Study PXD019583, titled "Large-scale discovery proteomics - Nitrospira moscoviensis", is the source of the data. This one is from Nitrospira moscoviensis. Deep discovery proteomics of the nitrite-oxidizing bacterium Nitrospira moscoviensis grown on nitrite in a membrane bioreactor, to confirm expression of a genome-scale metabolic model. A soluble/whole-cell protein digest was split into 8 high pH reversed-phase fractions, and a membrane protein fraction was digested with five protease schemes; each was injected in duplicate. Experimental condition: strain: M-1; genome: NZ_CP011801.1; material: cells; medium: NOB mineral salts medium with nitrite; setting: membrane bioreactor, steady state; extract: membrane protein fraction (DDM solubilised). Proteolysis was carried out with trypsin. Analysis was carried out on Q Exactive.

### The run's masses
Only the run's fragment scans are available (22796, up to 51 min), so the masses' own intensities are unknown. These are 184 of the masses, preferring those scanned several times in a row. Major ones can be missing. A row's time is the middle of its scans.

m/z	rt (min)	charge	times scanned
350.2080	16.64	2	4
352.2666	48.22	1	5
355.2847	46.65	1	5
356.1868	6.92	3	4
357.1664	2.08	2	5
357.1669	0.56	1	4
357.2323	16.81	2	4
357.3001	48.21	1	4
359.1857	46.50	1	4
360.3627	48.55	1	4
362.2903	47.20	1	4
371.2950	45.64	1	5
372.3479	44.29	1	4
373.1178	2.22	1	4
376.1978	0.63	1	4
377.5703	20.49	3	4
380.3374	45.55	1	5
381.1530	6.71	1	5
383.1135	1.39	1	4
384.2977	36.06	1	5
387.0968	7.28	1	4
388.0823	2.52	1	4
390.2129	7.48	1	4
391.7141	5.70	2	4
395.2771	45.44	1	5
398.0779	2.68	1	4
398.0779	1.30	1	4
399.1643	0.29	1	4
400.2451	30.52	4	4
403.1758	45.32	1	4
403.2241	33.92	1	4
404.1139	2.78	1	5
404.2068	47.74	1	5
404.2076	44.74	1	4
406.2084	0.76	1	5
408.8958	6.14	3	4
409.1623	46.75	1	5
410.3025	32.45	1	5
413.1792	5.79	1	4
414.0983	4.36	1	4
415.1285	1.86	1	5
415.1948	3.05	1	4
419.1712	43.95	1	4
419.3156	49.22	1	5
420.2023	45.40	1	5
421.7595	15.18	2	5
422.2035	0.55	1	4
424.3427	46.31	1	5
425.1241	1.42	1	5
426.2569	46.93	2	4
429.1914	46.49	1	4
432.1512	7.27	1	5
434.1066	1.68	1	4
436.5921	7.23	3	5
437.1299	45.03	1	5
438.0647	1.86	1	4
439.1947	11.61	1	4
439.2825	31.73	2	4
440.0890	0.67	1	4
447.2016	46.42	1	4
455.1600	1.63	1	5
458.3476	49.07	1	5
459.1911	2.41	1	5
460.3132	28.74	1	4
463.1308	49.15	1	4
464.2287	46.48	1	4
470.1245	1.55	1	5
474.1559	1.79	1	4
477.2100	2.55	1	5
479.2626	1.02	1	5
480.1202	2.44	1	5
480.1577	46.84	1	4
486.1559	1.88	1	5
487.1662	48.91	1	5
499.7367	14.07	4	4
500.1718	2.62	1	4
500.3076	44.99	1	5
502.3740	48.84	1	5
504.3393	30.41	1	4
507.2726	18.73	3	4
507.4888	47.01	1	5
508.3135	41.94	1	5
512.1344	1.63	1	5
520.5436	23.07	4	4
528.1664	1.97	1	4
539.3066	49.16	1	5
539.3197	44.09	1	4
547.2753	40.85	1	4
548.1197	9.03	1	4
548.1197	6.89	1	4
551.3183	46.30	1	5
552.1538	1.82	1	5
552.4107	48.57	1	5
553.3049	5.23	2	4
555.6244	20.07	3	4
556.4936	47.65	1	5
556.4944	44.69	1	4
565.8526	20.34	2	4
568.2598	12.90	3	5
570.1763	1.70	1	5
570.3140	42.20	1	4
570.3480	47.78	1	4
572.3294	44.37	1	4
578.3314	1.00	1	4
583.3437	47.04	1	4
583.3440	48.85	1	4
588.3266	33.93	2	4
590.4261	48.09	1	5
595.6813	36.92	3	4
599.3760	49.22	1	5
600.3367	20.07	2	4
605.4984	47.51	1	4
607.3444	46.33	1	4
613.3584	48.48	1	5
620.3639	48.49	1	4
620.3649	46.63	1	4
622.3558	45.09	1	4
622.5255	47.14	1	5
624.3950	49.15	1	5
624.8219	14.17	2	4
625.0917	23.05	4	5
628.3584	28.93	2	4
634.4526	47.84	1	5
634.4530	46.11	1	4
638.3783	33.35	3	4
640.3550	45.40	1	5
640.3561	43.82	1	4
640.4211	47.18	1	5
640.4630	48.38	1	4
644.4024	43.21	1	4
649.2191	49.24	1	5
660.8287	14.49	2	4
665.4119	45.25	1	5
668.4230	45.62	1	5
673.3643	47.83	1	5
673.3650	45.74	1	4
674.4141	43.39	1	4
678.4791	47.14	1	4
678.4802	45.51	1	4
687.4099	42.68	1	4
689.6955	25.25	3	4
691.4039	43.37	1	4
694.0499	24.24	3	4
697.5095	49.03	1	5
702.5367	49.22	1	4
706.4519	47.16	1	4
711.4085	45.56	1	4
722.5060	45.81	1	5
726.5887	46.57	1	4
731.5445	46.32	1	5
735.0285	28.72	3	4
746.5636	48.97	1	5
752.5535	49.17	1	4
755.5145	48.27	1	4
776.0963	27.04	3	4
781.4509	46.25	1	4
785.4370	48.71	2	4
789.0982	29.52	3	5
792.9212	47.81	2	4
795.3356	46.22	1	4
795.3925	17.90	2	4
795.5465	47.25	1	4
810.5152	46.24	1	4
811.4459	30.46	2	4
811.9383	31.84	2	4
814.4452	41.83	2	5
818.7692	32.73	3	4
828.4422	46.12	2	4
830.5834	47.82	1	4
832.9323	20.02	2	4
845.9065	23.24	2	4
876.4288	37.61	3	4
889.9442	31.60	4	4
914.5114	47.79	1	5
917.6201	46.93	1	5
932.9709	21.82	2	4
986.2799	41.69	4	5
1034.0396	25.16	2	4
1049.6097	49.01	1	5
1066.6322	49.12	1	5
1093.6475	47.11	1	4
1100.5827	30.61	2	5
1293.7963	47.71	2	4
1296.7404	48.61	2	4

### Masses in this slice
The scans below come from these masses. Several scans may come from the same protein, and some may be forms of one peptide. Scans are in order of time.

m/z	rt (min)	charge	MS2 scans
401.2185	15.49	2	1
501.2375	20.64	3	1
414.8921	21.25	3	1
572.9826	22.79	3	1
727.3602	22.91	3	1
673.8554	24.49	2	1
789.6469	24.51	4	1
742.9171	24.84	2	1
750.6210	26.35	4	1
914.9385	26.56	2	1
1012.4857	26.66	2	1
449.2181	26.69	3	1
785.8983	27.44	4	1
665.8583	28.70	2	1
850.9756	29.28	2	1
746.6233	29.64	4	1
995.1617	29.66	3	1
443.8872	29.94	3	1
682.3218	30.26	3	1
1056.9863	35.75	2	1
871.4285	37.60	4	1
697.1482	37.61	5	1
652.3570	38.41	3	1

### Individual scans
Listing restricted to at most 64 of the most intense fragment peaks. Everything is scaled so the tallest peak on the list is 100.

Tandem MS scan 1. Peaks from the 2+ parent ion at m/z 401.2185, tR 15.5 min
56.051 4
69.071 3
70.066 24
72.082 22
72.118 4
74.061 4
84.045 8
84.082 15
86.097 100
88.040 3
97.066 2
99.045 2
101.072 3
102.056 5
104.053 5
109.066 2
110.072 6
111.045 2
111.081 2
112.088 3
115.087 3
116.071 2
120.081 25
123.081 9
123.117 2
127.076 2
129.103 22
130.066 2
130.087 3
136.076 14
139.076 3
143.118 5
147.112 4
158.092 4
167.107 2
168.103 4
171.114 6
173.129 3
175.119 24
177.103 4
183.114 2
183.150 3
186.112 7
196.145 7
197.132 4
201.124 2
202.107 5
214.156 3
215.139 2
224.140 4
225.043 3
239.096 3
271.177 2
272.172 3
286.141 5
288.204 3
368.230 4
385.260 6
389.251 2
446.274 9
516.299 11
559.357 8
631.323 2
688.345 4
First choice: LGDMPLR, secure, 99%
Protein: Putative TonB-dependent receptor (NITMOv2_0554, A0A0K2G7T3)
Explained peaks: 70.066 [P immonium] | 86.097 [L/I immonium] | 88.040 [D immonium] | 104.053 [M immonium] | 112.088 [R-NH3 immonium] | 143.118 [a2] | 158.092 [y1-NH3] | 171.114 [b2] | 175.119 [y1] | 271.177 [y2-NH3] | 286.141 [b3] | 288.204 [y2] | 368.230 [y3-NH3] | 385.260 [y3] | 516.299 [y4] | 631.323 [y5] | 688.345 [y6]

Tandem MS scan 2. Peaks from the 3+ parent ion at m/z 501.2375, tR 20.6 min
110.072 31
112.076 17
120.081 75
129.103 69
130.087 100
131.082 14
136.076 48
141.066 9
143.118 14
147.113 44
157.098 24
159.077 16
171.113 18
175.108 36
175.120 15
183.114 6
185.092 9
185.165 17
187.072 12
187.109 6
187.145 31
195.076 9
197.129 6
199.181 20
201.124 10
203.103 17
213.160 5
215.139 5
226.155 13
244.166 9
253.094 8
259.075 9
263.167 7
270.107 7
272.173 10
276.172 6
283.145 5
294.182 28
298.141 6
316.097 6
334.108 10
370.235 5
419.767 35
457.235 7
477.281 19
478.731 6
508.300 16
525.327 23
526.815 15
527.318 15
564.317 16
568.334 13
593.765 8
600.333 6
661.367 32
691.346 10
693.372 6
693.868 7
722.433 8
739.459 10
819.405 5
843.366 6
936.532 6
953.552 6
First choice: TTIDDHQSFYFK, secure, 99%
Protein: Putative TonB-dependent receptor (NITMOv2_0554, A0A0K2G7T3)
Explained peaks: 110.072 [H immonium] | 120.081 [F immonium] | 129.103 [y1-H2O] | 130.087 [y1-NH3] | 136.076 [Y immonium] | 147.113 [y1] | 175.108 [a2] | 185.092 [b2-H2O] | 203.103 [b2] | 276.172 [y2-H2O] | 294.182 [y2] | 478.731 [y7++] | 593.765 [y9++] | 691.346 [y5] | 819.405 [y6]

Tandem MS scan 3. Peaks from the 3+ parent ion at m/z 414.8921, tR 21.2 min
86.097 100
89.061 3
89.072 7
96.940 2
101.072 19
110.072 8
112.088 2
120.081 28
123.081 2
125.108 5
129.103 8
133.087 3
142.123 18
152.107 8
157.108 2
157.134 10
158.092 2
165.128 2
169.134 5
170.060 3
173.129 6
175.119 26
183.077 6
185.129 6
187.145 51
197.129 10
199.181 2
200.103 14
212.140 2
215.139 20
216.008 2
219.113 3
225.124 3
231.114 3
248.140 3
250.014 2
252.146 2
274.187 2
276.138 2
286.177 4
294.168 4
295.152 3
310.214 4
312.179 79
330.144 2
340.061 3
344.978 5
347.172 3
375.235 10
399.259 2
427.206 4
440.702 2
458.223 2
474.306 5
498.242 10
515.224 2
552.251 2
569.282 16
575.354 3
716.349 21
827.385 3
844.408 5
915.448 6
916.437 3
First choice: LTLAQFAADHR, secure, 99%
Protein: Putative TonB-dependent receptor (NITMOv2_0554, A0A0K2G7T3)
Explained peaks: 86.097 [L/I immonium] | 101.072 [Q immonium] | 110.072 [H immonium] | 112.088 [R-NH3 immonium] | 120.081 [F immonium] | 157.108 [y1-H2O] | 157.134 [int(LA-CO)] | 158.092 [y1-NH3] | 175.119 [y1] | 185.129 [int(LA)] | 187.145 [a2] | 197.129 [b2-H2O] | 200.103 [int(AQ)] | 215.139 [b2] | 219.113 [int(FA)] | 276.138 [y5-H2O++] | 286.177 [int(TLA)] | 294.168 [y2-H2O] | 295.152 [y2-NH3] | 310.214 [b3-H2O] | 312.179 [y2] | 347.172 [int(AQF)] | 399.259 [b4] | 427.206 [y3] | 458.223 [y8++] | 498.242 [y4] | 552.251 [y5-NH3] | 569.282 [y5] | 716.349 [y6] | 827.385 [y7-NH3] | 844.408 [y7] | 915.448 [y8]

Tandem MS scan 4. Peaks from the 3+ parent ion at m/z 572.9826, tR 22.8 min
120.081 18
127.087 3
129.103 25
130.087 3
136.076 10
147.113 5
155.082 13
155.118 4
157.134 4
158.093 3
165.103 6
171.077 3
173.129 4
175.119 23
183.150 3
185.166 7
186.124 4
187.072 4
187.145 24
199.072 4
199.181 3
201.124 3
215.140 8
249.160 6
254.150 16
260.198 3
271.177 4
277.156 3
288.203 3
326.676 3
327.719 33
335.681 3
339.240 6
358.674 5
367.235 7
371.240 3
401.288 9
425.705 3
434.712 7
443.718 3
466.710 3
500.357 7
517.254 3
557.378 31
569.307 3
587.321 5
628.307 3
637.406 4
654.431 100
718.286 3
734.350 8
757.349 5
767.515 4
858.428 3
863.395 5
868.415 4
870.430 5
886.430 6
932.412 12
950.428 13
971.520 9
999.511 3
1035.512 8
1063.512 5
First choice: TLRESM[+15.9949]ESLPGVILR, secure, 99%
Protein: Putative TonB-dependent receptor (NITMOv2_0554, A0A0K2G7T3)
Explained peaks: 127.087 [int(PG-CO)] | 155.082 [int(PG)] | 158.093 [y1-NH3] | 173.129 [int(SL-CO)] | 175.119 [y1] | 186.124 [b3++] | 187.145 [a2] | 201.124 [int(SL)] | 215.140 [b2] | 254.150 [int(PGV)] | 271.177 [y2-NH3] | 288.203 [y2] | 327.719 [y6++] | 358.674 [b6-H2O++] | 367.235 [int(LPGV)] | 371.240 [b3] | 401.288 [y3] | 466.710 [b8-H2O++] | 500.357 [y4] | 557.378 [y5] | 569.307 [b5-H2O] | 587.321 [b5] | 637.406 [y6-NH3] | 654.431 [y6] | 734.350 [b6] | 767.515 [y7] | 863.395 [b7] | 886.430 [b8-CH4SO] | 932.412 [b8-H2O] | 950.428 [b8] | 999.511 [b9-CH4SO] | 1035.512 [a9] | 1063.512 [b9]

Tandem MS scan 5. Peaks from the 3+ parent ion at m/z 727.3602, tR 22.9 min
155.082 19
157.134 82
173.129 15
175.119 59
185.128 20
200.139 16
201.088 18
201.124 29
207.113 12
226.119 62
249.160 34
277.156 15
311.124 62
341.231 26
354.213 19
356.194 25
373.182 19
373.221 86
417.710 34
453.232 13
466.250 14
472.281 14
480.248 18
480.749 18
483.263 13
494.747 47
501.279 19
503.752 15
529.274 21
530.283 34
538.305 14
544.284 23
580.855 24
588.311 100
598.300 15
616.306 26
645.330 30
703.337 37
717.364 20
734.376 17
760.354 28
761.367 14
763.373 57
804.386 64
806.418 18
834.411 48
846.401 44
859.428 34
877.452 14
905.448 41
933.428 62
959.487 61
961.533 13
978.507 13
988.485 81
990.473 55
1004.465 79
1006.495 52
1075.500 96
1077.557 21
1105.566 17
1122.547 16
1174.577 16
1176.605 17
First choice: RSEGVSFAATVAAETDSQPTR, secure, 99%
Protein: Putative TonB-dependent receptor (NITMOv2_0554, A0A0K2G7T3)
Explained peaks: 173.129 [int(TV-CO)] | 175.119 [y1] | 201.088 [int(AE)] | 201.124 [int(TV)] | 226.119 [int(QP)] | 356.194 [y3-NH3] | 373.182 [b3] | 373.221 [y3] | 417.710 [b8++] | 453.232 [b9++] | 483.263 [y4-H2O] | 494.747 [b10-H2O++] | 501.279 [y4] | 503.752 [b10++] | 529.274 [b5] | 544.284 [b11-H2O++] | 588.311 [y5] | 598.300 [b6-H2O] | 616.306 [b6] | 703.337 [y6] | 763.373 [b7] | 804.386 [y7] | 806.418 [a8] | 834.411 [b8] | 877.452 [a9] | 905.448 [b9] | 933.428 [y8] | 978.507 [a10] | 988.485 [b10-H2O] | 1004.465 [y9] | 1006.495 [b10] | 1075.500 [y10] | 1105.566 [b11] | 1174.577 [y11] | 1176.605 [b12]

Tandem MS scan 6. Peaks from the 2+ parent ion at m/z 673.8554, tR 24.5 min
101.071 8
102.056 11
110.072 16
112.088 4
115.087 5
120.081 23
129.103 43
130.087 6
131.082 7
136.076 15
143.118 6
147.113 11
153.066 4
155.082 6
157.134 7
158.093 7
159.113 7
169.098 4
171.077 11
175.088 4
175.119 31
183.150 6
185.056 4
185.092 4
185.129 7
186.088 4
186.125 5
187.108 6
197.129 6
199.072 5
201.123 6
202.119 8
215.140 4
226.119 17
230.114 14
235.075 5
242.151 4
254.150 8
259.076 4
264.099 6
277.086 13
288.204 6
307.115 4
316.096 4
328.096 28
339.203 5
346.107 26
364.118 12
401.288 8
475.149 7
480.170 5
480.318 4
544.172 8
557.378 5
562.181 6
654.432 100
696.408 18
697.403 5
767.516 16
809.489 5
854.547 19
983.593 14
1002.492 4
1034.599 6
Relative to scan 4, this peptide measures about 370.23 Da lighter. Recurring here: scan 4's y1, y2, y3, y5, y6 and y7. Shifted by that mass: that scan's b6 to 364.118 (b3 here).
First choice: ESM[+15.9949]ESLPGVILR, secure, 99%
Protein: Putative TonB-dependent receptor (NITMOv2_0554, A0A0K2G7T3)
Explained peaks: 102.056 [a1] | 112.088 [R-NH3 immonium] | 158.093 [y1-NH3] | 175.119 [y1] | 199.072 [b2-H2O] | 254.150 [int(PGV)] | 288.204 [y2] | 346.107 [b3-H2O] | 364.118 [b3] | 401.288 [y3] | 475.149 [b4-H2O] | 480.318 [int(PGVIL)] | 557.378 [y5] | 562.181 [b5-H2O] | 654.432 [y6] | 767.516 [y7] | 854.547 [y8] | 983.593 [y9]

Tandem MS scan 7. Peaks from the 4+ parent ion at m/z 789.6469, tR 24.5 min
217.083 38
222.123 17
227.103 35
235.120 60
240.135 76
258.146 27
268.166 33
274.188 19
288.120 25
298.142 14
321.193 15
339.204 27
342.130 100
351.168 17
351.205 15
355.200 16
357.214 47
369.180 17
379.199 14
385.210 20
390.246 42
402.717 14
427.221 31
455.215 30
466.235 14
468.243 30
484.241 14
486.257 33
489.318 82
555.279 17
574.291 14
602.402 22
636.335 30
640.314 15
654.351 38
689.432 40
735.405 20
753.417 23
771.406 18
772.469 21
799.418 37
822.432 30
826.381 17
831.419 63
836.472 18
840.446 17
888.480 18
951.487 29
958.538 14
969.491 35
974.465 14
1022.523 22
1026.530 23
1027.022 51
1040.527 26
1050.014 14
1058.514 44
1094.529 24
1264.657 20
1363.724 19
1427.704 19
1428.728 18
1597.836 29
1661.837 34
First choice: EKVEPAVSEAPEDIPHYELADM[+15.9949]SIVSKR, secure, 99%
Protein: Putative TonB-dependent receptor (NITMOv2_0554, A0A0K2G7T3)
Explained peaks: 217.083 [int(SE)] | 227.103 [int(EP)] | 235.120 [b4-NH3++] | 240.135 [b2-H2O] | 258.146 [b2] | 268.166 [int(PAV)] | 288.120 [int(SEA)] | 298.142 [int(EPA)] | 339.204 [b3-H2O] | 342.130 [int(PED)] | 355.200 [int(PAVS)] | 357.214 [b3] | 390.246 [y3] | 455.215 [int(PEDI)] | 468.243 [b4-H2O] | 484.241 [int(PAVSE)] | 486.257 [b4] | 489.318 [y4] | 555.279 [int(PAVSEA)] | 602.402 [y5] | 636.335 [b6-H2O] | 640.314 [int(PHYEL)] | 654.351 [b6] | 689.432 [y6] | 735.405 [b7-H2O] | 753.417 [b7] | 772.469 [y7-CH4SO] | 799.418 [y14-CH4SO++] | 822.432 [b8-H2O] | 831.419 [y14++] | 836.472 [y7] | 840.446 [b8] | 951.487 [y8] | 958.538 [y9-CH4SO] | 969.491 [b9] | 1022.523 [y9] | 1026.530 [y18-CH4SO++] | 1040.527 [b10] | 1050.014 [y18-NH3++] | 1058.514 [y18++] | 1094.529 [b20-NH3++] | 1264.657 [y11] | 1363.724 [y12-CH4SO] | 1427.704 [y12] | 1597.836 [y14-CH4SO] | 1661.837 [y14]

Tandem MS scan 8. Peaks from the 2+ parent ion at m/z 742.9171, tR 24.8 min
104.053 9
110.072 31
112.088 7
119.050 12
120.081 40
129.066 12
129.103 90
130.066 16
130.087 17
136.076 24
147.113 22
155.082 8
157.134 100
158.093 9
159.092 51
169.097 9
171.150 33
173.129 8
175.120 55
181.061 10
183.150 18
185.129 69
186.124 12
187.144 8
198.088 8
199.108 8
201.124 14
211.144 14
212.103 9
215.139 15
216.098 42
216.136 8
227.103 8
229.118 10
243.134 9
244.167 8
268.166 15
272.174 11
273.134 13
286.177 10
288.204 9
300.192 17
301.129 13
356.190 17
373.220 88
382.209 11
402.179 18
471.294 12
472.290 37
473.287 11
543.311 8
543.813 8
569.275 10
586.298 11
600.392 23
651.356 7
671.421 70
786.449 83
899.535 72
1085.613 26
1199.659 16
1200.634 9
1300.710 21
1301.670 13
First choice: AITNWLDAKVPTR, secure, 99%
Protein: Putative TonB-dependent receptor (NITMOv2_0554, A0A0K2G7T3)
Explained peaks: 112.088 [R-NH3 immonium] | 157.134 [a2] | 158.093 [y1-NH3] | 159.092 [W immonium] | 175.120 [y1] | 185.129 [b2] | 187.144 [int(IT-CO)] | 198.088 [int(TN-H2O)] | 199.108 [int(PT)] | 201.124 [int(LD-CO)] | 215.139 [int(IT)] | 216.098 [int(TN)] | 229.118 [int(LD)] | 268.166 [b3-H2O] | 273.134 [int(NW-CO)] | 286.177 [b3] | 301.129 [int(NW)] | 373.220 [y3] | 382.209 [b4-H2O] | 402.179 [int(TNW)] | 472.290 [y4] | 543.311 [y9++] | 543.813 [y9++ isotope] | 569.275 [b5-NH3] | 586.298 [b5] | 671.421 [y6] | 786.449 [y7] | 899.535 [y8] | 1085.613 [y9] | 1199.659 [y10] | 1300.710 [y11]

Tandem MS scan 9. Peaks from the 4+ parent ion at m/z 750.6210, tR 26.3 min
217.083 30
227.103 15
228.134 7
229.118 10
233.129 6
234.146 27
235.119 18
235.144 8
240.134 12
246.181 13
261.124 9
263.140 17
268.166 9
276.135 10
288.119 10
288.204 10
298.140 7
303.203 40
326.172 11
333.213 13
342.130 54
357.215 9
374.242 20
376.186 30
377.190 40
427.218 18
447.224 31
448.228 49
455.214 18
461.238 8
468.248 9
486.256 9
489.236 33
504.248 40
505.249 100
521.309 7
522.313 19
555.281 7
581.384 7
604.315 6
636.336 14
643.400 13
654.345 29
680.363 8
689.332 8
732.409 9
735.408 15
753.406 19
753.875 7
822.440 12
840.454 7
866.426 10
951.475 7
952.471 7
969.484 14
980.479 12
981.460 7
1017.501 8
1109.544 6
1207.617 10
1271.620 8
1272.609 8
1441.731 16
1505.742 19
Relative to scan 7, the neutral mass is about 156.10 Da lighter. Shared peaks include that scan's b3, b4, b6, b7, b8 and b9. Moved by the same mass: scan 7's y3 to 234.146 (y2 here), y4 to 333.213 (y3 here), y7 to 680.363 (y6 here), y9 to 866.426 (y8 here), y12 to 1271.620 (y11 here).
First choice: EKVEPAVSEAPEDIPHYELADM[+15.9949]SIVSK, secure, 99%
Protein: Putative TonB-dependent receptor (NITMOv2_0554, A0A0K2G7T3)
Explained peaks: 234.146 [y2] | 235.119 [b4-NH3++] | 240.134 [b2-H2O] | 268.166 [int(PAV)] | 288.119 [int(SEA)] | 298.140 [int(EPA)] | 326.172 [int(VEP)] | 333.213 [y3] | 342.130 [int(PED)] | 357.215 [b3] | 447.224 [int(M[+15.9949]SIV)] | 455.214 [int(PEDI)] | 468.248 [b4-H2O] | 486.256 [b4] | 555.281 [int(PAVSEA)] | 636.336 [b6-H2O] | 654.345 [b6] | 680.363 [y6] | 735.408 [b7-H2O] | 753.406 [b7] | 822.440 [b8-H2O] | 840.454 [b8] | 866.426 [y8] | 951.475 [b9-H2O] | 952.471 [b9-NH3] | 969.484 [b9] | 980.479 [y17++] | 1207.617 [y11-CH4SO] | 1271.620 [y11] | 1441.731 [y13-CH4SO] | 1505.742 [y13]

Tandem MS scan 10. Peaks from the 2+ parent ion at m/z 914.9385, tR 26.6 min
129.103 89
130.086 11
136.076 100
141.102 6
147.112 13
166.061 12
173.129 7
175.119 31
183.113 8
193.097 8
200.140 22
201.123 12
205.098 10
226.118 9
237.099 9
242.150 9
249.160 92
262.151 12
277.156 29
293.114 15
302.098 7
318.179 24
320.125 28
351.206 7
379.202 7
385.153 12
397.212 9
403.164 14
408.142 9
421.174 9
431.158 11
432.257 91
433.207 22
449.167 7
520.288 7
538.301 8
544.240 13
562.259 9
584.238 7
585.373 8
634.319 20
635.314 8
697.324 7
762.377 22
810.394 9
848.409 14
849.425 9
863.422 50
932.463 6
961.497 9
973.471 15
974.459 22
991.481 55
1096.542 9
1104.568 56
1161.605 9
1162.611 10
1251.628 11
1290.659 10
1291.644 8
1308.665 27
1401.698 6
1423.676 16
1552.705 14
First choice: LYEDGFIQTQSDGLSR, secure, 99%
Protein: Putative TonB-dependent receptor (NITMOv2_0554, A0A0K2G7T3)
Explained peaks: 136.076 [Y immonium] | 173.129 [int(LS-CO)] | 175.119 [y1] | 183.113 [int(LS-H2O)] | 201.123 [int(LS)] | 205.098 [int(GF)] | 242.150 [int(IQ)] | 249.160 [a2] | 262.151 [y2] | 277.156 [b2] | 293.114 [int(YE)] | 302.098 [int(EDG)] | 320.125 [int(DGF)] | 408.142 [int(YED)] | 432.257 [y4] | 433.207 [int(DGFI)] | 449.167 [int(EDGF)] | 634.319 [y6] | 762.377 [y7] | 863.422 [y8] | 973.471 [y9-H2O] | 974.459 [y9-NH3] | 991.481 [y9] | 1104.568 [y10] | 1251.628 [y11] | 1290.659 [y12-H2O] | 1291.644 [y12-NH3] | 1308.665 [y12] | 1423.676 [y13]

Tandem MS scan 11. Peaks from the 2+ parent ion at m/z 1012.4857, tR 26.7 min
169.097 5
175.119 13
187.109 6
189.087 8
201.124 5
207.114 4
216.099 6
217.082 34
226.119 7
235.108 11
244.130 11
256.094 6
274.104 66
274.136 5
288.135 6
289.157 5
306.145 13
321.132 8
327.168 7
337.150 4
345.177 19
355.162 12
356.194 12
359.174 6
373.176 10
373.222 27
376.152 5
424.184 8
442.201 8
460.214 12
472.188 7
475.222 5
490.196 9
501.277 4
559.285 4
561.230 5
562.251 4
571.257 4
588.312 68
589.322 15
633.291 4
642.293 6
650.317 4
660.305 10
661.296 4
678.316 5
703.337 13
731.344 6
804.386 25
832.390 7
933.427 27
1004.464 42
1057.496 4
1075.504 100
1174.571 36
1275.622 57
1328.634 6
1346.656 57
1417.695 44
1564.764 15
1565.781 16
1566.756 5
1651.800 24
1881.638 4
Relative to scan 5, this peptide measures about 156.10 Da lighter. The peaks in common include that scan's y4, y5, y6, y7, y8, y9, y10 and y11. Moved by the same mass: scan 5's b3 to 217.082 (b2 here), b5 to 373.176 (b4 here), b8 to 678.316 (b7 here).
First choice: SEGVSFAATVAAETDSQPTR, secure, 99%
Protein: Putative TonB-dependent receptor (NITMOv2_0554, A0A0K2G7T3)
Explained peaks: 169.097 [int(VS-H2O)] | 175.119 [y1] | 187.109 [int(VS)] | 189.087 [a2] | 201.124 [int(TV)] | 207.114 [int(SF-CO)] | 216.099 [int(SQ)] | 217.082 [b2] | 226.119 [int(QP)] | 235.108 [int(SF)] | 244.130 [int(GVS)] | 256.094 [b3-H2O] | 274.104 [b3] | 288.135 [int(SFA-H2O)] | 306.145 [int(SFA)] | 327.168 [int(QPT)] | 345.177 [a4] | 355.162 [b4-H2O] | 356.194 [y3-NH3] | 373.176 [b4] | 373.222 [y3] | 501.277 [y4] | 588.312 [y5] | 650.317 [a7] | 660.305 [b7-H2O] | 678.316 [b7] | 703.337 [y6] | 731.344 [b8-H2O] | 804.386 [y7] | 832.390 [b9-H2O] | 933.427 [y8] | 1004.464 [y9] | 1057.496 [y10-H2O] | 1075.504 [y10] | 1174.571 [y11] | 1275.622 [y12] | 1328.634 [y13-H2O] | 1346.656 [y13] | 1417.695 [y14] | 1564.764 [y15] | 1651.800 [y16]

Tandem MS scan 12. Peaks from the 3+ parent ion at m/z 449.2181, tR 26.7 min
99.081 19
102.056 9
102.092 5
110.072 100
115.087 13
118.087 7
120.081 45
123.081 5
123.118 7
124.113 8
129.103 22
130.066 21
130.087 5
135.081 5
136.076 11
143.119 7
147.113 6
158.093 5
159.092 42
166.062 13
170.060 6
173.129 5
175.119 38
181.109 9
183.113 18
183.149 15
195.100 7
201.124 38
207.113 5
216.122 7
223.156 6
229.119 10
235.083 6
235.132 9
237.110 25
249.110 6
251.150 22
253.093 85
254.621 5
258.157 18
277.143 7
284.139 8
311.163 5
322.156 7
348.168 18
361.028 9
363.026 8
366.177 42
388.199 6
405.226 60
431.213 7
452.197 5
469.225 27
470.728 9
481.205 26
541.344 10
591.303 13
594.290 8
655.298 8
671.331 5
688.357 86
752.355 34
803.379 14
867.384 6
First choice: LDIHDPWFM[+15.9949]R, probable, 95%
Protein: Putative TonB-dependent receptor (NITMOv2_0554, A0A0K2G7T3)
Explained peaks: 110.072 [H immonium] | 120.081 [F immonium] | 158.093 [y1-NH3] | 159.092 [W immonium] | 175.119 [y1] | 201.124 [a2] | 229.119 [b2] | 258.157 [y2-CH4SO] | 322.156 [y2] | 366.177 [int(DIH)] | 405.226 [y3-CH4SO] | 452.197 [y3-NH3] | 469.225 [y3] | 481.205 [int(DIHD)] | 591.303 [y4-CH4SO] | 594.290 [b5] | 655.298 [y4] | 688.357 [y5-CH4SO] | 752.355 [y5] | 867.384 [y6]

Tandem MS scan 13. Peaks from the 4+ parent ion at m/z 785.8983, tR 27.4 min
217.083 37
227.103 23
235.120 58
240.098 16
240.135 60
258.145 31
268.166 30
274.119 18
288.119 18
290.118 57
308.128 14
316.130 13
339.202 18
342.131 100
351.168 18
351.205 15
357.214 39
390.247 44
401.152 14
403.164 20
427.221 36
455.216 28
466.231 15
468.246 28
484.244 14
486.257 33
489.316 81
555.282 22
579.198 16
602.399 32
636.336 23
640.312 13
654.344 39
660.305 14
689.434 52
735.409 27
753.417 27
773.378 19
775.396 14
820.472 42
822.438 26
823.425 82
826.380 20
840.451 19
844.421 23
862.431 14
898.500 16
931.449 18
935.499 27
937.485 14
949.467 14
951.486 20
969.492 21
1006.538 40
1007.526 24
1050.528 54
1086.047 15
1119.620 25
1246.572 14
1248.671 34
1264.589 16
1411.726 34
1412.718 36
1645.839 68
First choice: EKVEPAVSEAPEDIPHYELADMSIVSKR as its M+1 isotope, secure, 99%
Protein: Putative TonB-dependent receptor (NITMOv2_0554, A0A0K2G7T3)
Explained peaks: 217.083 [int(SE)] | 227.103 [int(EP)] | 235.120 [b4-NH3++] | 240.135 [b2-H2O] | 258.145 [b2] | 268.166 [int(PAV)] | 288.119 [int(SEA)] | 339.202 [b3-H2O] | 342.131 [int(PED)] | 357.214 [b3] | 390.247 [y3] | 455.216 [int(PEDI)] | 484.244 [int(PAVSE)] | 486.257 [b4] | 489.316 [y4] | 555.282 [int(PAVSEA)] | 602.399 [y5] | 636.336 [b6-H2O] | 640.312 [int(PHYEL)] | 654.344 [b6] | 689.434 [y6] | 735.409 [b7-H2O] | 753.417 [b7] | 820.472 [y7] | 822.438 [b8-H2O] | 823.425 [y14++] | 840.451 [b8] | 935.499 [y8] | 937.485 [y16++] | 951.486 [b9-H2O] | 969.492 [b9] | 1006.538 [y9] | 1050.528 [y18++] | 1086.047 [y19++] | 1119.620 [y10] | 1248.671 [y11] | 1411.726 [y12] | 1412.718 [y12 isotope] | 1645.839 [y14]

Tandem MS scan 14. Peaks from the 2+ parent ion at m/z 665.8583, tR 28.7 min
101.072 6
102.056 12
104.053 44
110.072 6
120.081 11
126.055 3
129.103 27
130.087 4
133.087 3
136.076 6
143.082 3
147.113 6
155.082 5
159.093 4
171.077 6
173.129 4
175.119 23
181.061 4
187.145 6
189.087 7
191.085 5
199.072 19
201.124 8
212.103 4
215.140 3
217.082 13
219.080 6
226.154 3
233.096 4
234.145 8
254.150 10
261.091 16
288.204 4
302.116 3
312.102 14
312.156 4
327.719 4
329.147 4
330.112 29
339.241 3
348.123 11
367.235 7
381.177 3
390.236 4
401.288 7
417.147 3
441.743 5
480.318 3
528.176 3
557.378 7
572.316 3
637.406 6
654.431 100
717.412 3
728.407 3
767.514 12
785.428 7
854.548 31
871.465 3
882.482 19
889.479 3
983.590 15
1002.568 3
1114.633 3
Against scan 6, this peptide measures about 15.99 Da lighter. The peaks in common include scan 6's y1, y2, y3, y5, y6, y7, y8 and y9. Shifted by that mass: scan 6's b3 to 348.123.
First choice: ESMESLPGVILR, secure, 99%
Protein: Putative TonB-dependent receptor (NITMOv2_0554, A0A0K2G7T3)
Explained peaks: 102.056 [a1] | 104.053 [M immonium] | 155.082 [int(PG)] | 173.129 [int(SL-CO)] | 175.119 [y1] | 189.087 [a2] | 191.085 [int(SM-CO)] | 199.072 [b2-H2O] | 201.124 [int(SL)] | 217.082 [b2] | 219.080 [int(SM)] | 233.096 [int(ME-CO)] | 254.150 [int(PGV)] | 261.091 [int(ME)] | 288.204 [y2] | 327.719 [y6++] | 330.112 [b3-H2O] | 348.123 [b3] | 367.235 [int(LPGV)] | 401.288 [y3] | 480.318 [int(PGVIL)] | 557.378 [y5] | 637.406 [y6-NH3] | 654.431 [y6] | 767.514 [y7] | 854.548 [y8] | 983.590 [y9] | 1114.633 [y10]

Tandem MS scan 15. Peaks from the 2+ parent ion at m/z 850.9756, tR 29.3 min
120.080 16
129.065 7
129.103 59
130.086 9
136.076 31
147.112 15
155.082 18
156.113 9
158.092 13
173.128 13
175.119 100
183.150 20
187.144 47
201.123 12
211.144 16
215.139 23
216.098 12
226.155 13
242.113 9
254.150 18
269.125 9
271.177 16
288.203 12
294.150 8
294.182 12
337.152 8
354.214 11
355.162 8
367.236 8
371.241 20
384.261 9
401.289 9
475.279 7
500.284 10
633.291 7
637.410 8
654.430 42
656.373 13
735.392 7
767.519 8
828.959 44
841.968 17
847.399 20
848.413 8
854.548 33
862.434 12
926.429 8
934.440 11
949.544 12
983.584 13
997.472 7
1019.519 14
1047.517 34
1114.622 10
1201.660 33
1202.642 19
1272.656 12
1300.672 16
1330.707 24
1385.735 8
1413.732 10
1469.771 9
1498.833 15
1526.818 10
Relative to scan 4, the neutral mass is about 15.99 Da lighter. The peaks in common include scan 4's b2, b3, y1, y2, y3, y6 and y7. Moved by the same mass: scan 4's b7 to 847.399, b8 to 934.440, b9 to 1047.517.
First choice: TLRESMESLPGVILR, secure, 99%
Protein: Putative TonB-dependent receptor (NITMOv2_0554, A0A0K2G7T3)
Explained peaks: 155.082 [int(PG)] | 158.092 [y1-NH3] | 173.128 [int(SL-CO)] | 175.119 [y1] | 183.150 [int(LP-CO)] | 187.144 [a2] | 201.123 [int(SL)] | 211.144 [int(LP)] | 215.139 [b2] | 254.150 [int(PGV)] | 271.177 [y2-NH3] | 288.203 [y2] | 354.214 [b3-NH3] | 367.236 [int(LPGV)] | 371.241 [b3] | 384.261 [y7++] | 401.289 [y3] | 500.284 [b4] | 637.410 [y6-NH3] | 654.430 [y6] | 735.392 [y13-NH3++] | 767.519 [y7] | 841.968 [prec-H2O++] | 847.399 [b7] | 854.548 [y8] | 934.440 [b8] | 983.584 [y9] | 1019.519 [a9] | 1047.517 [b9] | 1114.622 [y10] | 1201.660 [y11] | 1330.707 [y12] | 1413.732 [b13] | 1469.771 [y13-NH3] | 1498.833 [a14] | 1526.818 [b14]

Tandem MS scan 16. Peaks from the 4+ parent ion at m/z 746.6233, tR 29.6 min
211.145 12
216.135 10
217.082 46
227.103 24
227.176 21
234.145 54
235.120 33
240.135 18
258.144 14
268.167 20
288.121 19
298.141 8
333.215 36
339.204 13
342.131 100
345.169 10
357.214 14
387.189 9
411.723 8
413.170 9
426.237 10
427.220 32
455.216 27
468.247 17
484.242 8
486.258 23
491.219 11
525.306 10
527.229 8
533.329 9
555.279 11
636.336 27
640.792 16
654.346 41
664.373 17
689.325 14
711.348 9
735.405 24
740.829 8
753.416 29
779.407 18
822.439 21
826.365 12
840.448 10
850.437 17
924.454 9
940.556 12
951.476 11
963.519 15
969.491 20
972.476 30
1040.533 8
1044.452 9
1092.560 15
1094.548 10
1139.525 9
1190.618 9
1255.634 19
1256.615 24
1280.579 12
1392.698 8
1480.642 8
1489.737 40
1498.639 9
Compared with scan 9, the neutral mass is about 15.99 Da lighter. The peaks in common include scan 9's b3, b4, b6, b7, b8, b9, y2 and y3. Shifted by that mass, divided by the ion's charge: scan 9's y6 to 664.373, y8 to 850.437, y11 to 1255.634, y13 to 1489.737, y17++ to 972.476.
First choice: EKVEPAVSEAPEDIPHYELADMSIVSK, secure, 99%
Protein: Putative TonB-dependent receptor (NITMOv2_0554, A0A0K2G7T3)
Explained peaks: 211.145 [int(IP)] | 216.135 [y2-H2O] | 217.082 [int(SE)] | 227.103 [int(EP)] | 234.145 [y2] | 235.120 [b4-NH3++] | 240.135 [b2-H2O] | 258.144 [b2] | 268.167 [int(PAV)] | 288.121 [int(SEA)] | 298.141 [int(EPA)] | 333.215 [y3] | 339.204 [b3-H2O] | 342.131 [int(PED)] | 357.214 [b3] | 387.189 [int(AVSE)] | 411.723 [b8-H2O++] | 413.170 [int(APED)] | 455.216 [int(PEDI)] | 468.247 [b4-H2O] | 484.242 [int(PAVSE)] | 486.258 [b4] | 527.229 [int(PHYE)] | 533.329 [y5] | 555.279 [int(PAVSEA)] | 636.336 [b6-H2O] | 654.346 [b6] | 664.373 [y6] | 689.325 [int(PEDIPH)] | 711.348 [int(PHYELA)] | 735.405 [b7-H2O] | 753.416 [b7] | 779.407 [y7] | 822.439 [b8-H2O] | 840.448 [b8] | 850.437 [y8] | 951.476 [b9-H2O] | 963.519 [y9] | 969.491 [b9] | 972.476 [y17++] | 1040.533 [b10] | 1092.560 [y10] | 1255.634 [y11] | 1392.698 [y12] | 1489.737 [y13]

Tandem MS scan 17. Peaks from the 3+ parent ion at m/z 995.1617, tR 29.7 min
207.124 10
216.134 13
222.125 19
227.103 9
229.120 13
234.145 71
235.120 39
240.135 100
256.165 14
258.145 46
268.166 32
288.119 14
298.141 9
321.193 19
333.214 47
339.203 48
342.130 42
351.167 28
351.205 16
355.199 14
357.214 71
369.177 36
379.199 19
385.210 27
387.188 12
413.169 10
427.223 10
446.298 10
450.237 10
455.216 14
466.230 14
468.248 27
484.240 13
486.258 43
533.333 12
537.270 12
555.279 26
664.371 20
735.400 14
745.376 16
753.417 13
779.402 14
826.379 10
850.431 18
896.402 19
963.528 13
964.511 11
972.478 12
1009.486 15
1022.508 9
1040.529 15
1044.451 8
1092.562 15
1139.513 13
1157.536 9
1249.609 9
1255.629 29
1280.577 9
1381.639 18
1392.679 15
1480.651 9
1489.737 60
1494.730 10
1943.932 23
The same neutral mass as scan 16, at another charge and at about the same time. Recurring here: scan 16's y7, y8, y9, y10, y11, y12, y13 and y17++.
First choice: EKVEPAVSEAPEDIPHYELADMSIVSK, secure, 99%
Protein: Putative TonB-dependent receptor (NITMOv2_0554, A0A0K2G7T3)
Explained peaks: 216.134 [y2-H2O] | 227.103 [int(EP)] | 229.120 [int(VE)] | 234.145 [y2] | 235.120 [b4-NH3++] | 240.135 [b2-H2O] | 258.145 [b2] | 268.166 [int(PAV)] | 288.119 [int(SEA)] | 298.141 [int(EPA)] | 333.214 [y3] | 339.203 [b3-H2O] | 342.130 [int(PED)] | 355.199 [int(PAVS)] | 357.214 [b3] | 387.188 [int(AVSE)] | 413.169 [int(APED)] | 446.298 [y4] | 455.216 [int(PEDI)] | 468.248 [b4-H2O] | 484.240 [int(PAVSE)] | 486.258 [b4] | 533.333 [y5] | 555.279 [int(PAVSEA)] | 664.371 [y6] | 735.400 [b7-H2O] | 745.376 [y13++] | 753.417 [b7] | 779.402 [y7] | 850.431 [y8] | 963.528 [y9] | 972.478 [y17++] | 1022.508 [b10-H2O] | 1040.529 [b10] | 1092.562 [y10] | 1249.609 [y23++] | 1255.629 [y11] | 1381.639 [b13] | 1392.679 [y12] | 1489.737 [y13] | 1494.730 [b14] | 1943.932 [y17]

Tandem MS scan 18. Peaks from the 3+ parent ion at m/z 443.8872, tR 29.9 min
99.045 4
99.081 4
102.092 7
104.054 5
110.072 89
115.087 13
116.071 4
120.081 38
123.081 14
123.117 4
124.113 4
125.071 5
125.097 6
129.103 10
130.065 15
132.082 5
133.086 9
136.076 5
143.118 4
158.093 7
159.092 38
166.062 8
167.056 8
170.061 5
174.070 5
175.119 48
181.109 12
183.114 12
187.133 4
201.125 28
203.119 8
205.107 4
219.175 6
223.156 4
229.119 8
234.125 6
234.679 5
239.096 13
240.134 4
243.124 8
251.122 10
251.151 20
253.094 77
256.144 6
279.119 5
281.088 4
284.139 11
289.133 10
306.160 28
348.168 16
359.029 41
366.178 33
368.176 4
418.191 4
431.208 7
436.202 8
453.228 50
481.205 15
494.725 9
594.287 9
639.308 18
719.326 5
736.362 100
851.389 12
Relative to scan 12, this peptide measures about 15.99 Da lighter. The peaks in common include that scan's b2, b5 and y1. Moved by the same mass: that scan's y2 to 306.160, y3 to 453.228, y4 to 639.308, y5 to 736.362, y6 to 851.389.
First choice: LDIHDPWFMR, secure, 99%
Protein: Putative TonB-dependent receptor (NITMOv2_0554, A0A0K2G7T3)
Explained peaks: 104.054 [M immonium] | 110.072 [H immonium] | 120.081 [F immonium] | 158.093 [y1-NH3] | 159.092 [W immonium] | 175.119 [y1] | 201.125 [a2] | 223.156 [int(IH-CO)] | 229.119 [b2] | 240.134 [b4++] | 251.122 [int(FM-CO)] | 251.151 [int(IH)] | 253.094 [int(HD)] | 256.144 [int(PW-CO)] | 279.119 [int(FM)] | 284.139 [int(PW)] | 289.133 [y2-NH3] | 306.160 [y2] | 366.178 [int(DIH)] | 431.208 [int(PWF)] | 436.202 [y3-NH3] | 453.228 [y3] | 481.205 [int(DIHD)] | 494.725 [y7++] | 594.287 [b5] | 639.308 [y4] | 736.362 [y5] | 851.389 [y6]

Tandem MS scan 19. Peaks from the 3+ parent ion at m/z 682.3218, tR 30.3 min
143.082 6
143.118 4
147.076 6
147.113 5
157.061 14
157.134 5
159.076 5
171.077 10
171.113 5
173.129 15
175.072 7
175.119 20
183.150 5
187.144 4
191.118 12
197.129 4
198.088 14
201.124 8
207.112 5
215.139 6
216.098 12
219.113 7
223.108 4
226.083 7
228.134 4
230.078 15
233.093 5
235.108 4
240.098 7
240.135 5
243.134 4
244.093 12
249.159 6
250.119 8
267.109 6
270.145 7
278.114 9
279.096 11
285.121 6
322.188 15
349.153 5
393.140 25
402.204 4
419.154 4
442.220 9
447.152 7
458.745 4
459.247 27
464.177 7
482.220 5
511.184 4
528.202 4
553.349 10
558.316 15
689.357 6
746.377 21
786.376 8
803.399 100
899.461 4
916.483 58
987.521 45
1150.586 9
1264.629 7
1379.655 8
First choice: GASSSLYDNYALGGMVHFR, probable, 90%
Protein: Putative TonB-dependent receptor (NITMOv2_0554, A0A0K2G7T3)
Explained peaks: 143.118 [int(LG-CO)] | 147.076 [int(SS-CO)] | 157.061 [int(SS-H2O)] | 159.076 [int(AS)] | 171.113 [int(LG)] | 173.129 [int(SL-CO)] | 175.072 [int(SS)] | 175.119 [y1] | 198.088 [b3-H2O] | 201.124 [int(SL)] | 207.112 [int(YA-CO)] | 216.098 [b3] | 228.134 [int(LGG)] | 230.078 [int(DN)] | 235.108 [int(YA)] | 250.119 [int(NY-CO)] | 278.114 [int(NY)] | 279.096 [int(YD)] | 285.121 [b4-H2O] | 322.188 [y2] | 349.153 [int(NYA)] | 393.140 [int(YDN)] | 402.204 [y7++] | 442.220 [y3-NH3] | 458.745 [y8++] | 459.247 [y3] | 464.177 [int(DNYA)] | 558.316 [y4] | 689.357 [y5] | 746.377 [y6] | 786.376 [y7-NH3] | 803.399 [y7] | 899.461 [y8-NH3] | 916.483 [y8] | 987.521 [y9] | 1150.586 [y10] | 1264.629 [y11] | 1379.655 [y12]

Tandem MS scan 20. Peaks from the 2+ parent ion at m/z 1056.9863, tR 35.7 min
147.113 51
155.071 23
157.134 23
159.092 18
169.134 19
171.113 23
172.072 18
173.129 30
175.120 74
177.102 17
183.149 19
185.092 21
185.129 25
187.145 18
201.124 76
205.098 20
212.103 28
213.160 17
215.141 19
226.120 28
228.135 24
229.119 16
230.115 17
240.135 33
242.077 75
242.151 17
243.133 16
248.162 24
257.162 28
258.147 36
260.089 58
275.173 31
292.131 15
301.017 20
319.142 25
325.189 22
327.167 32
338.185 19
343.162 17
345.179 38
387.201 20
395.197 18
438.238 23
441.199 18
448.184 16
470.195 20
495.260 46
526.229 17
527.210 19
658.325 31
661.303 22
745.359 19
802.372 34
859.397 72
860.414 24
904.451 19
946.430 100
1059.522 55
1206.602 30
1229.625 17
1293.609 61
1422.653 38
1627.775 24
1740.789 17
First choice: GSDINGFESFLSGGSYGYQK, secure, 99%
Protein: Putative TonB-dependent receptor (NITMOv2_0554, A0A0K2G7T3)
Explained peaks: 147.113 [y1] | 172.072 [int(NG)] | 173.129 [int(LS-CO)] | 177.102 [int(GF-CO)] | 201.124 [int(LS)] | 205.098 [int(GF)] | 228.135 [int(IN)] | 229.119 [int(DI)] | 242.077 [b3-H2O] | 257.162 [y2-H2O] | 258.147 [y2-NH3] | 260.089 [b3] | 275.173 [y2] | 292.131 [int(YQ)] | 319.142 [int(NGF)] | 343.162 [int(DIN)] | 438.238 [y3] | 448.184 [int(NGFE)] | 470.195 [b5-NH3] | 495.260 [y4] | 526.229 [b6-H2O] | 527.210 [b6-NH3] | 658.325 [y5] | 745.359 [y6] | 802.372 [y7] | 859.397 [y8] | 946.430 [y9] | 1059.522 [y10] | 1206.602 [y11] | 1293.609 [y12] | 1422.653 [y13] | 1740.789 [y16]

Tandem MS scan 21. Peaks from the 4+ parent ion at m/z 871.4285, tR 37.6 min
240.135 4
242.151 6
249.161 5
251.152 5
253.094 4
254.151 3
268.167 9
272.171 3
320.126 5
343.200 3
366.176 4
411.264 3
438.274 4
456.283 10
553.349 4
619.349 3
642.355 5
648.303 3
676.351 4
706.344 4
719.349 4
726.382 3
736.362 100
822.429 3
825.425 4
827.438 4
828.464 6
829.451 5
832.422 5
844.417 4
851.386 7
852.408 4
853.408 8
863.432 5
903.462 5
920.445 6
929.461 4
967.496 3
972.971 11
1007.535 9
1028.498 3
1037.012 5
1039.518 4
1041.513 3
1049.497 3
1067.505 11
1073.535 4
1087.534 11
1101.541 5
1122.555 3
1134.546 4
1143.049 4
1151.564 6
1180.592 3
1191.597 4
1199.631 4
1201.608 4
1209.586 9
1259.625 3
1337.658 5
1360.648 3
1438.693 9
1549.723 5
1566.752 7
First choice: DVKLYEDGFIQTQSDGLSRLDIHDPWFMR as its M+1 isotope, secure, 98%
Protein: Putative TonB-dependent receptor (NITMOv2_0554, A0A0K2G7T3)
Explained peaks: 242.151 [int(IQ)] | 251.152 [int(IH)] | 253.094 [int(HD)] | 320.126 [int(DGF)] | 343.200 [b3] | 438.274 [b4-H2O] | 456.283 [b4] | 619.349 [b5] | 719.349 [y5-NH3] | 736.362 [y5] | 851.386 [y6] | 863.432 [b7] | 920.445 [b8] | 929.461 [y15++] | 972.971 [y16++] | 1028.498 [y17-NH3++] | 1037.012 [y17++] | 1039.518 [a9] | 1049.497 [b9-H2O] | 1067.505 [b9] | 1087.534 [y18++] | 1101.541 [y8] | 1143.049 [y19-NH3++] | 1151.564 [y19++] | 1180.592 [b10]

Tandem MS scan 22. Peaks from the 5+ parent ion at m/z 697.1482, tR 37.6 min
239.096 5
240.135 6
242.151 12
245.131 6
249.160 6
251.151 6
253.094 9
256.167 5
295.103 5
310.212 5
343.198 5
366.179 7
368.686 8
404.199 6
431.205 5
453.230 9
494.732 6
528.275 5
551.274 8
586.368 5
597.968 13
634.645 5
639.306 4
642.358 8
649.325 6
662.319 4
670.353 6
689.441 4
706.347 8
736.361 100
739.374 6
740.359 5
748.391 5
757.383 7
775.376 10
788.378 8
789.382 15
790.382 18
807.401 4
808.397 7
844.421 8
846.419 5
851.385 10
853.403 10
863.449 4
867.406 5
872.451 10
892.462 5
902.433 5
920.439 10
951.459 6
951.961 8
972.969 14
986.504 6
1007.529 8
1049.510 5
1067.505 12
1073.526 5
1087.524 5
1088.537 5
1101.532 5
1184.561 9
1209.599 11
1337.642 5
Compared with scan 18, the neutral mass is about 2152.06 Da heavier. The peaks in common include scan 18's y3, y4, y5, y6 and y7++.
First choice: DVKLYEDGFIQTQSDGLSRLDIHDPWFMR, probable, 90%
Protein: Putative TonB-dependent receptor (NITMOv2_0554, A0A0K2G7T3)
Explained peaks: 343.198 [b3] | 366.179 [b6-NH3++] | 368.686 [y5++] | 453.230 [y3] | 494.732 [y7++] | 551.274 [y8++] | 639.306 [y4] | 736.361 [y5] | 748.391 [b6] | 851.385 [y6] | 902.433 [b8-H2O] | 920.439 [b8] | 972.969 [y16++] | 1049.510 [b9-H2O] | 1067.505 [b9] | 1087.524 [y18++] | 1101.532 [y8]

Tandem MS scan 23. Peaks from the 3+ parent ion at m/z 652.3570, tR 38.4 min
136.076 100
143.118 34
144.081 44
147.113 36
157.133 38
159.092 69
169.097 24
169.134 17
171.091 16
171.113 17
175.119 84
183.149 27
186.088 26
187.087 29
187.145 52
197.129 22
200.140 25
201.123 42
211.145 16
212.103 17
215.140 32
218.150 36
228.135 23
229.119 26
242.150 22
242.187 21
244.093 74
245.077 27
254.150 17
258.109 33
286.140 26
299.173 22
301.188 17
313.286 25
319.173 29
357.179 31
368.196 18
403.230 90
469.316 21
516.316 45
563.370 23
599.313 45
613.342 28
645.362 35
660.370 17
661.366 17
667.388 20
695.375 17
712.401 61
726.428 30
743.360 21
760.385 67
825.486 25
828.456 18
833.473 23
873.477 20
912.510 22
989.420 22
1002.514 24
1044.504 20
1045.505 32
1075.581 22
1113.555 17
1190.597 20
First choice: DQLKNILQELDEIGQAK, secure, 99%
Protein: Putative TonB-dependent receptor (NITMOv2_0554, A0A0K2G7T3)
Explained peaks: 147.113 [y1] | 200.140 [y2-H2O] | 201.123 [y2-NH3] | 218.150 [y2] | 244.093 [b2] | 299.173 [int(IGQ)] | 357.179 [b3] | 403.230 [y4] | 469.316 [int(LKNI)] | 516.316 [y5] | 599.313 [b5] | 645.362 [y6] | 695.375 [b6-NH3] | 712.401 [b6] | 743.360 [y7-NH3] | 760.385 [y7] | 825.486 [b7] | 873.477 [y8] | 1002.514 [y9] | 1113.555 [y10-NH3]

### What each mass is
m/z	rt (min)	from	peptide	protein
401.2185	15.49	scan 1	LGDMPLR	Putative TonB-dependent receptor (A0A0K2G7T3)
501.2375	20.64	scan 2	TTIDDHQSFYFK	Putative TonB-dependent receptor (A0A0K2G7T3)
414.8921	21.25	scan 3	LTLAQFAADHR	Putative TonB-dependent receptor (A0A0K2G7T3)
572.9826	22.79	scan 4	TLRESM[+15.9949]ESLPGVILR	Putative TonB-dependent receptor (A0A0K2G7T3)
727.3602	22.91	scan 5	RSEGVSFAATVAAETDSQPTR	Putative TonB-dependent receptor (A0A0K2G7T3)
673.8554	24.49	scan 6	ESM[+15.9949]ESLPGVILR	Putative TonB-dependent receptor (A0A0K2G7T3)
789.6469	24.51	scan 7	EKVEPAVSEAPEDIPHYELADM[+15.9949]SIVSKR	Putative TonB-dependent receptor (A0A0K2G7T3)
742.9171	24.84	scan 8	AITNWLDAKVPTR	Putative TonB-dependent receptor (A0A0K2G7T3)
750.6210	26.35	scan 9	EKVEPAVSEAPEDIPHYELADM[+15.9949]SIVSK	Putative TonB-dependent receptor (A0A0K2G7T3)
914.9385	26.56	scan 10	LYEDGFIQTQSDGLSR	Putative TonB-dependent receptor (A0A0K2G7T3)
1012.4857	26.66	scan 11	SEGVSFAATVAAETDSQPTR	Putative TonB-dependent receptor (A0A0K2G7T3)
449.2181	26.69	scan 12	LDIHDPWFM[+15.9949]R	Putative TonB-dependent receptor (A0A0K2G7T3)
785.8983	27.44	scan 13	EKVEPAVSEAPEDIPHYELADMSIVSKR as its M+1 isotope	Putative TonB-dependent receptor (A0A0K2G7T3)
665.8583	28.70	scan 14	ESMESLPGVILR	Putative TonB-dependent receptor (A0A0K2G7T3)
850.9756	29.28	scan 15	TLRESMESLPGVILR	Putative TonB-dependent receptor (A0A0K2G7T3)
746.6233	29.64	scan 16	EKVEPAVSEAPEDIPHYELADMSIVSK	Putative TonB-dependent receptor (A0A0K2G7T3)
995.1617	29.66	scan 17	EKVEPAVSEAPEDIPHYELADMSIVSK	Putative TonB-dependent receptor (A0A0K2G7T3)
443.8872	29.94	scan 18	LDIHDPWFMR	Putative TonB-dependent receptor (A0A0K2G7T3)
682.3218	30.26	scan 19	GASSSLYDNYALGGMVHFR	Putative TonB-dependent receptor (A0A0K2G7T3)
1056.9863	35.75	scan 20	GSDINGFESFLSGGSYGYQK	Putative TonB-dependent receptor (A0A0K2G7T3)
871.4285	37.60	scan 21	DVKLYEDGFIQTQSDGLSRLDIHDPWFMR as its M+1 isotope	Putative TonB-dependent receptor (A0A0K2G7T3)
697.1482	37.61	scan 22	DVKLYEDGFIQTQSDGLSRLDIHDPWFMR	Putative TonB-dependent receptor (A0A0K2G7T3)
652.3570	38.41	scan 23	DQLKNILQELDEIGQAK	Putative TonB-dependent receptor (A0A0K2G7T3)

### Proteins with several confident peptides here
- Scans 1, 2, 3, 4, 5, 6, 7, 8, 9, 10, 11, 12, 13, 14, 15, 16, 17, 18, 19, 20, 21, 22 and 23: 16 peptides of Putative TonB-dependent receptor (NITMOv2_0554, A0A0K2G7T3). These scans cover residues 72-88, 103-130, 134-169, 194-222, 229-247, 251-270, 313-348 and 425-431 of its 796 residues.